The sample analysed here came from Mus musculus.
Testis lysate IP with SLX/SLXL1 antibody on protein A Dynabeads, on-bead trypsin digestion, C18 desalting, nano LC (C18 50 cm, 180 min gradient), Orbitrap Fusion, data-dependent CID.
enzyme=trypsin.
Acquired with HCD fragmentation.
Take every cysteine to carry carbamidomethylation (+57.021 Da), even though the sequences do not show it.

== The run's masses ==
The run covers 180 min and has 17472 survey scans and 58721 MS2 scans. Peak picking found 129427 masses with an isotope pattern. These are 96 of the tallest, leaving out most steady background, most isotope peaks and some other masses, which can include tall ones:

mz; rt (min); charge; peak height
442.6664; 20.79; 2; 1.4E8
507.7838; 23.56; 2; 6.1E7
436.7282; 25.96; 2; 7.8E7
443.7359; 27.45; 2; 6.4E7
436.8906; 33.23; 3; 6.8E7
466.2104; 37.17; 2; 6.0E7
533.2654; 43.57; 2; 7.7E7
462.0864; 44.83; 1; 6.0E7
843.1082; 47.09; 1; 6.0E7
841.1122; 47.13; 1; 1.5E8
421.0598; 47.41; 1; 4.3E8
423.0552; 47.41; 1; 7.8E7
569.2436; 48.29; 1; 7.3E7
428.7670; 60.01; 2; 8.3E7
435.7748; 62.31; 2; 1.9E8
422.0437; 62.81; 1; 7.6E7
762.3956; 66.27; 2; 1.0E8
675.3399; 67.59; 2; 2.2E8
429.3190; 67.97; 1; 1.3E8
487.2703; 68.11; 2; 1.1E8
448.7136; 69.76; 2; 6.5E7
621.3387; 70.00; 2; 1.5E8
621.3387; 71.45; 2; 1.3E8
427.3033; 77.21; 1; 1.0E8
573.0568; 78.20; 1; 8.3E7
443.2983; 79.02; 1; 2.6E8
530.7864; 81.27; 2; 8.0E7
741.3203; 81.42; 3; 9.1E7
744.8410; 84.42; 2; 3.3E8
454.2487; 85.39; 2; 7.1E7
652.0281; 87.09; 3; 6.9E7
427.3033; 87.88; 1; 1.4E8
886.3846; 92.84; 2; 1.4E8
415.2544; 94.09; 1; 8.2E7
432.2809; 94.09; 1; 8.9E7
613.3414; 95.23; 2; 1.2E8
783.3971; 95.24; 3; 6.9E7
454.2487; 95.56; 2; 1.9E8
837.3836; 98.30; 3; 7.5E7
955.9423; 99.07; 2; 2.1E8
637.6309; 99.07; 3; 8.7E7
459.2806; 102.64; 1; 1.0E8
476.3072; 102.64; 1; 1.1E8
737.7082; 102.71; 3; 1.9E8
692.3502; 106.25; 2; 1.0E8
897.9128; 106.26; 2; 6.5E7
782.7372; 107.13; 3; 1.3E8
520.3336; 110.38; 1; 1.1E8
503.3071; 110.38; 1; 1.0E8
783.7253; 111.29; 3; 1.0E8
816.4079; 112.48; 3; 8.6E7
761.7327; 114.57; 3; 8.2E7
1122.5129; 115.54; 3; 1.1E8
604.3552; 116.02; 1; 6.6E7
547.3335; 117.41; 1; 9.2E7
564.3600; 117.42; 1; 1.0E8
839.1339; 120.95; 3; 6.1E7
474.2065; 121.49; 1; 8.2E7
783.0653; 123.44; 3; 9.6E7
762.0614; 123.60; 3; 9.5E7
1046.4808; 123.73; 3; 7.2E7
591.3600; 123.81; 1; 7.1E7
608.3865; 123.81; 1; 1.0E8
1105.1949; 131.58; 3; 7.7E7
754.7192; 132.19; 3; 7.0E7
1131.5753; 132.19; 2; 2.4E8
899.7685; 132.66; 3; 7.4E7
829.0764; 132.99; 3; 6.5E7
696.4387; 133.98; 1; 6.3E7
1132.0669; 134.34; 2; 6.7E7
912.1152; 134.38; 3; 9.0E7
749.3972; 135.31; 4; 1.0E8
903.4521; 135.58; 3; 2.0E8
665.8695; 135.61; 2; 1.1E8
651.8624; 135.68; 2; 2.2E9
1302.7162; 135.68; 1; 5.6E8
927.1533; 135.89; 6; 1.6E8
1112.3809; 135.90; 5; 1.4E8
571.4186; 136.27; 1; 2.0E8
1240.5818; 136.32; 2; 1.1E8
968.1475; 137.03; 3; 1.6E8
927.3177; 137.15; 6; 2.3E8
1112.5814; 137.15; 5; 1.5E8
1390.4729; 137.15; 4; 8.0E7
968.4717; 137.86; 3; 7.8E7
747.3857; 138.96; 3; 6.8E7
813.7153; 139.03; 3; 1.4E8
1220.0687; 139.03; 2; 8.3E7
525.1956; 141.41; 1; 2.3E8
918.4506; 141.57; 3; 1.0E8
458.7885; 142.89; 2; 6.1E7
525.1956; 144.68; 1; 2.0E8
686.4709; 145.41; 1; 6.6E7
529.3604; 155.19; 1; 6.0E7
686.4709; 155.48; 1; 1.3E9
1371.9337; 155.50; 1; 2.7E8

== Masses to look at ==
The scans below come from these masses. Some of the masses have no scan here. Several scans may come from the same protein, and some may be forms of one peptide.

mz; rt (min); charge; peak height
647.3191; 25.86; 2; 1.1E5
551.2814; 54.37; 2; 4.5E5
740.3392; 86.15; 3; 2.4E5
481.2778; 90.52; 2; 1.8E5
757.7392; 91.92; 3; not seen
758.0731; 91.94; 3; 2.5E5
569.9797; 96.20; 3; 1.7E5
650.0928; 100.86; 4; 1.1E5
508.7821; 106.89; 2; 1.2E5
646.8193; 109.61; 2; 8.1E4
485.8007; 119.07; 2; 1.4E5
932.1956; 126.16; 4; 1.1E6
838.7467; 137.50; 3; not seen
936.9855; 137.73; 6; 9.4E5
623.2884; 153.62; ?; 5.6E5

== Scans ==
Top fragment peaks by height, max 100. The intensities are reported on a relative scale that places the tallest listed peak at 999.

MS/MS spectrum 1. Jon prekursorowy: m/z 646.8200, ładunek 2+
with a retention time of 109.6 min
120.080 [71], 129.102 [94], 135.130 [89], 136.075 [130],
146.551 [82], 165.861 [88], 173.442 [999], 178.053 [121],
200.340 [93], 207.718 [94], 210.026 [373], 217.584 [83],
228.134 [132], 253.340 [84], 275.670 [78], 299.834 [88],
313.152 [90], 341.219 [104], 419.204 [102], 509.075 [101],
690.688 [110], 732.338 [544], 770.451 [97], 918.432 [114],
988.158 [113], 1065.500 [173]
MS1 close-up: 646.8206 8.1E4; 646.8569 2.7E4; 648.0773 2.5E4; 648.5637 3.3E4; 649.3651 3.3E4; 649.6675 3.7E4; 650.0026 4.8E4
First choice: LNFSVPDDVMR
ID confidence: fairly high, 90%
Protein: Sperm flagellar protein 1 (Spef1, Q99JL1)
Peak annotations: 120.080 -> Imm-F | 228.134 -> b2 | 732.338 -> y6 | 918.432 -> y8 | 1065.500 -> y9

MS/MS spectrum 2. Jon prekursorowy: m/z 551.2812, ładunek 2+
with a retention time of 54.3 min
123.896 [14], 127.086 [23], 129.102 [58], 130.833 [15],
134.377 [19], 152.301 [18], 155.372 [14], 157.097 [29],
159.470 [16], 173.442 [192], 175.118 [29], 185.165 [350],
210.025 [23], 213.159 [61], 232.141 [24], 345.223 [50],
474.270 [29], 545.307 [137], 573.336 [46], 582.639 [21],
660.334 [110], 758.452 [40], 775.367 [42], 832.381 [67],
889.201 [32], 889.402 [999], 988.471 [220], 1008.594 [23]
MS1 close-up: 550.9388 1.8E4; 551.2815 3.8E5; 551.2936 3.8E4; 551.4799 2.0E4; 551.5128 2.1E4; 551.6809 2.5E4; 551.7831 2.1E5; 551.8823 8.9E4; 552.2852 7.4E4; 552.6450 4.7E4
First choice: IVGGDDAELGR
ID confidence: high, 99%
Protein: Testisin (Prss21, Q9JHJ7)
Peak annotations: 129.102 -> int(VG-28) | 157.097 -> int(VG) | 175.118 -> y1 | 185.165 -> a2 | 213.159 -> b2 | 232.141 -> y2 | 345.223 -> y3 | 474.270 -> y4 | 545.307 -> y5 | 660.334 -> y6 | 775.367 -> y7 | 832.381 -> y8 | 889.402 -> y9 | 988.471 -> y10

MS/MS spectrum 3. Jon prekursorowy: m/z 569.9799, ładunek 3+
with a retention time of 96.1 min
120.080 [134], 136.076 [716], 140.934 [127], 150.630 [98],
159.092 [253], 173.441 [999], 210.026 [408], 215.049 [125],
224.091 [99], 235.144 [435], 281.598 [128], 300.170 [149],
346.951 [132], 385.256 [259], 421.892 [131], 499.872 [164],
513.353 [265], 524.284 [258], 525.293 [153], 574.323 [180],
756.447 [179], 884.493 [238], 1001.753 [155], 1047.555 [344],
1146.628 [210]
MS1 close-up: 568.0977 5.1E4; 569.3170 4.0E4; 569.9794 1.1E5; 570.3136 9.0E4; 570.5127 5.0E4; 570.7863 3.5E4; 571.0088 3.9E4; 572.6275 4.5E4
First choice: YVWLVYQQDKPLR
ID confidence: high, 99%
Protein: Phosphatidylethanolamine-binding protein 2 (Pbp2, Q8VIN1)
Peak annotations: 136.076 -> Imm-Y | 159.092 -> Imm-W | 235.144 -> a2 | 300.170 -> int(WL) | 385.256 -> y3 | 513.353 -> y4 | 524.284 -> y8^2+ | 756.447 -> y6 | 884.493 -> y7 | 1047.555 -> y8 | 1146.628 -> y9

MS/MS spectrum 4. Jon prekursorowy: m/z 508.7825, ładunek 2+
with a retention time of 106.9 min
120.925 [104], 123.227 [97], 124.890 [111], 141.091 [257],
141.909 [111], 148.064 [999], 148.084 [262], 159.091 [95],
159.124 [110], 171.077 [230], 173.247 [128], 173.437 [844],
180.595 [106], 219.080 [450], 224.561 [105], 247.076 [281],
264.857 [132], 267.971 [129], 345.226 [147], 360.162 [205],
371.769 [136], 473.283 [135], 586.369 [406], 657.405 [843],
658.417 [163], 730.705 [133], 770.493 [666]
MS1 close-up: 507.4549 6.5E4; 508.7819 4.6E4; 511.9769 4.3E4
First choice: DMLALQGLR
ID confidence: high, 99%
Protein: Coiled-coil domain-containing protein 110 (Ccdc110, Q3V125)
Peak annotations: 219.080 -> a2 | 247.076 -> b2 | 345.226 -> y3 | 360.162 -> b3 | 473.283 -> y4 | 586.369 -> y5 | 657.405 -> y6 | 770.493 -> y7

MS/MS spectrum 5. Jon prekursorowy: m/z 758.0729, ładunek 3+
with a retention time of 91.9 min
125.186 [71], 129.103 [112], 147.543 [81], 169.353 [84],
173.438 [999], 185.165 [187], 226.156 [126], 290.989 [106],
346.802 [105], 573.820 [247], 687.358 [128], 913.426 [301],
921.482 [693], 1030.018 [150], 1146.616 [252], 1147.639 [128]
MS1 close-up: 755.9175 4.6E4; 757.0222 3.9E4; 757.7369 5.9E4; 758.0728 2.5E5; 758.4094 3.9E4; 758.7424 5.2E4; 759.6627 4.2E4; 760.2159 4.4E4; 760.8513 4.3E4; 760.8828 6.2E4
First choice: VLPGSDLQLSDPKPSQTGLYR via the M+1 peak
ID confidence: low, 60%
Protein: Protein FAM187B (Fam187b, Q0VAY3), if the peptide is right
Peak annotations: 185.165 -> a2 | 226.156 -> int(PK) | 573.820 -> y10^2+ | 921.482 -> y8 | 1030.018 -> y19^2+ | 1146.616 -> y10

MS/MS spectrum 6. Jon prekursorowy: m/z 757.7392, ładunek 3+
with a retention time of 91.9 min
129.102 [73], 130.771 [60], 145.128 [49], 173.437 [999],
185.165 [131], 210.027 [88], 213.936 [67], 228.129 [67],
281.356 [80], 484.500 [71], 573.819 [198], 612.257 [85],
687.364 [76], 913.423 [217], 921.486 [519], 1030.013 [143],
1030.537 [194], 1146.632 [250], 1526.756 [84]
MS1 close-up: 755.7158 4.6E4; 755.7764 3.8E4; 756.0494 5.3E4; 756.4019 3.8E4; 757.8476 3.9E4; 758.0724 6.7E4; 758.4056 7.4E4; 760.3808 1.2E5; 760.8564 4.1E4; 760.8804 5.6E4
First choice: VLPGSDLQLSDPKPSQTGLYR
ID confidence: low, 60%
Protein: Protein FAM187B (Fam187b, Q0VAY3), if the peptide is right
Peak annotations: 185.165 -> a2 | 573.819 -> y10^2+ | 921.486 -> y8 | 1030.013 -> y19^2+ | 1146.632 -> y10

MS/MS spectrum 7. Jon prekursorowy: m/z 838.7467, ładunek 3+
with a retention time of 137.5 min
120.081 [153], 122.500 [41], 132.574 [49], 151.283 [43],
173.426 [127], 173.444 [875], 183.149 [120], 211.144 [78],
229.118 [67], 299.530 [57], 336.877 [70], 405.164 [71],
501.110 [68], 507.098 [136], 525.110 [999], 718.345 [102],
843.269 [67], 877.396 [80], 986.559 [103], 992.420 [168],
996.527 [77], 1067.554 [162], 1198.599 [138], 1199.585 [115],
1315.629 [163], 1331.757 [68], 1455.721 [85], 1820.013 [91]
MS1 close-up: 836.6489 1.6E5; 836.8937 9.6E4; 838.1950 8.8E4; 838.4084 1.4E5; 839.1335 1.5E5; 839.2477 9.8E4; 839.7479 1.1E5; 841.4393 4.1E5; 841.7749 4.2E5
First choice: VHIPDLSSFAMPLLDGDVENSEK via the M+1 peak
ID confidence: low, 60%
Protein: 5'-AMP-activated protein kinase subunit gamma-2 (Prkag2, Q91WG5), if the peptide is right
Peak annotations: 120.081 -> Imm-F | 877.396 -> y8 | 992.420 -> y9 | 996.527 -> b9 | 1067.554 -> b10 | 1198.599 -> b11 | 1315.629 -> y12

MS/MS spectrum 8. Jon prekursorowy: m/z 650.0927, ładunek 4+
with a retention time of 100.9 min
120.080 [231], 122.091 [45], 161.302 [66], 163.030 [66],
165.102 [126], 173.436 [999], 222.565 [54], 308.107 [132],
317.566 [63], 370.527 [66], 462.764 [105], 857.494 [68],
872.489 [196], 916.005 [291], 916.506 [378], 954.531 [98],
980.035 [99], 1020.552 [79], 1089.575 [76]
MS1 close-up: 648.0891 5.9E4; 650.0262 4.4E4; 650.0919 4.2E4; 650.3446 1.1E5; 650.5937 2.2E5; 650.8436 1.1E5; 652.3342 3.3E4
First choice: FCLAFQSPARPPLASPTYHAPLR
ID confidence: low, 60%
Protein: 5'-AMP-activated protein kinase subunit gamma-2 (Prkag2, Q91WG5), if the peptide is right
Peak annotations: 120.080 -> Imm-F | 308.107 -> b2 | 872.489 -> y16^2+ | 916.005 -> y17^2+ | 916.506 -> y17^2+ 13C | 980.035 -> y18^2+

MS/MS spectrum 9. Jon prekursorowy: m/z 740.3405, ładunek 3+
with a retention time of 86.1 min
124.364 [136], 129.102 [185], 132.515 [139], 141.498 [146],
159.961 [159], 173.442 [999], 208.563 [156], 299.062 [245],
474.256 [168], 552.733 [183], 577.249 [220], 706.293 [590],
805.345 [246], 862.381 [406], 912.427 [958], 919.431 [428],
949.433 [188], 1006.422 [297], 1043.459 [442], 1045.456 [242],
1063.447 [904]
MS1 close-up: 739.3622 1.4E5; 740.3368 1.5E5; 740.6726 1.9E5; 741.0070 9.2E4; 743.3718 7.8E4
First choice: TAIHTAAMDMLGGSGVENQCR
ID confidence: fairly high, 90%
Protein: Hydroxysteroid dehydrogenase-like protein 2 (Hsdl2, Q2TPA8)
Peak annotations: 577.249 -> y4 | 706.293 -> y5 | 862.381 -> y7 | 912.427 -> b9 | 949.433 -> y8 | 1006.422 -> y9 | 1043.459 -> b10 | 1045.456 -> y10-18 | 1063.447 -> y10

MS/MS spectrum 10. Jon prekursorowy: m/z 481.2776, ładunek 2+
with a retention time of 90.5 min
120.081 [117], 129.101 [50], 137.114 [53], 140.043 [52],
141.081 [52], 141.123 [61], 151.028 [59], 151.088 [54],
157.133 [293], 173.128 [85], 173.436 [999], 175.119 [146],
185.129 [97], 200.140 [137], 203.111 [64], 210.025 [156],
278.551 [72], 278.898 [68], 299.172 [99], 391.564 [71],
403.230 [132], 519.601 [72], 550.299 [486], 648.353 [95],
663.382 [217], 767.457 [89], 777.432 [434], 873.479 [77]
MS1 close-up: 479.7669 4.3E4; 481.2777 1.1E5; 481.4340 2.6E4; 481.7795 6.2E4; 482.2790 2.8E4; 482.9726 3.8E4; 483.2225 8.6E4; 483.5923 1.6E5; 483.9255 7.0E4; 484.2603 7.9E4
First choice: ALNIFVER
ID confidence: high, 99%
Protein: 5'-AMP-activated protein kinase subunit gamma-2 (Prkag2, Q91WG5)
Peak annotations: 120.081 -> Imm-F | 157.133 -> a2 | 175.119 -> y1 | 185.129 -> b2 | 299.172 -> b3 | 403.230 -> y3 | 550.299 -> y4 | 663.382 -> y5 | 777.432 -> y6 | 873.479 -> y7-17

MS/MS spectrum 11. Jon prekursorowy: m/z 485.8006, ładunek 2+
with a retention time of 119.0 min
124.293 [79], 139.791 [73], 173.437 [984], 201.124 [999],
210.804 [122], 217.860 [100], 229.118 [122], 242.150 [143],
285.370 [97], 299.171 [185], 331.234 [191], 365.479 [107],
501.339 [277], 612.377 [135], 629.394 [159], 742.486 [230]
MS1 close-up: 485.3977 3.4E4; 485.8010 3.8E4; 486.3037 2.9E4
First choice: DILQGILAK
ID confidence: high, 99%
Protein: Predicted gene 3486 (Gm3486, L7N2D0)
Peak annotations: 201.124 -> a2 | 229.118 -> b2 | 242.150 -> int(LQ) | 299.171 -> int(LQG) | 331.234 -> y3 | 501.339 -> y5 | 612.377 -> y6-17 | 629.394 -> y6 | 742.486 -> y7

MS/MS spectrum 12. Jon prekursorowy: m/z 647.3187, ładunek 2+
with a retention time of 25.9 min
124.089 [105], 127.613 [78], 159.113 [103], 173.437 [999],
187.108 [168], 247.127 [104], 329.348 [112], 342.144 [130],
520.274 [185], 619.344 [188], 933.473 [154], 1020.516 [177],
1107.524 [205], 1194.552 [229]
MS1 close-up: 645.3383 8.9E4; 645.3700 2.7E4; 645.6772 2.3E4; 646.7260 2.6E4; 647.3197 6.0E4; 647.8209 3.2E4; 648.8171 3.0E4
First choice: VSGTESGGEKAGSK
ID confidence: low, 60%
Protein: Cylicin-2 (Cylc2, A0A571BEE2), if the peptide is right
Peak annotations: 159.113 -> a2 | 187.108 -> b2 | 619.344 -> y6 | 1107.524 -> y12 | 1194.552 -> y13

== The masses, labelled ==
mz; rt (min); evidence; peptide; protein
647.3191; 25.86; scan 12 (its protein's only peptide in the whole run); VSGTESGGEKAGSK (uncertain); Cylc2, if the peptide is right (rests on one peptide)
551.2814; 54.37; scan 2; IVGGDDAELGR; Prss21
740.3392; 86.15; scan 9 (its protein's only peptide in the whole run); TAIHTAAMDMLGGSGVENQCR; Hsdl2 (rests on one peptide)
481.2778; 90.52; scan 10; ALNIFVER; Prkag2
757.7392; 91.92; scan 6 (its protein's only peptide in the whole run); VLPGSDLQLSDPKPSQTGLYR (uncertain); Fam187b, if the peptide is right (rests on one peptide)
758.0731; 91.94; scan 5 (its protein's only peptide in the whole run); VLPGSDLQLSDPKPSQTGLYR via the M+1 peak (uncertain); Fam187b, if the peptide is right (rests on one peptide)
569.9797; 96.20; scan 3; YVWLVYQQDKPLR; Pbp2
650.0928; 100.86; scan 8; FCLAFQSPARPPLASPTYHAPLR (uncertain); Prkag2, if the peptide is right
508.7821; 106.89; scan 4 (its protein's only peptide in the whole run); DMLALQGLR; Ccdc110 (rests on one peptide)
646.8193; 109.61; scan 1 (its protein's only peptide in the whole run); LNFSVPDDVMR; Spef1 (rests on one peptide)
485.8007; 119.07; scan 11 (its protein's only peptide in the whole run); DILQGILAK; Predicted gene 3486 (L7N2D0) (rests on one peptide)
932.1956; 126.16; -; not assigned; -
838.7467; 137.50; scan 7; VHIPDLSSFAMPLLDGDVENSEK via the M+1 peak (uncertain); Prkag2, if the peptide is right
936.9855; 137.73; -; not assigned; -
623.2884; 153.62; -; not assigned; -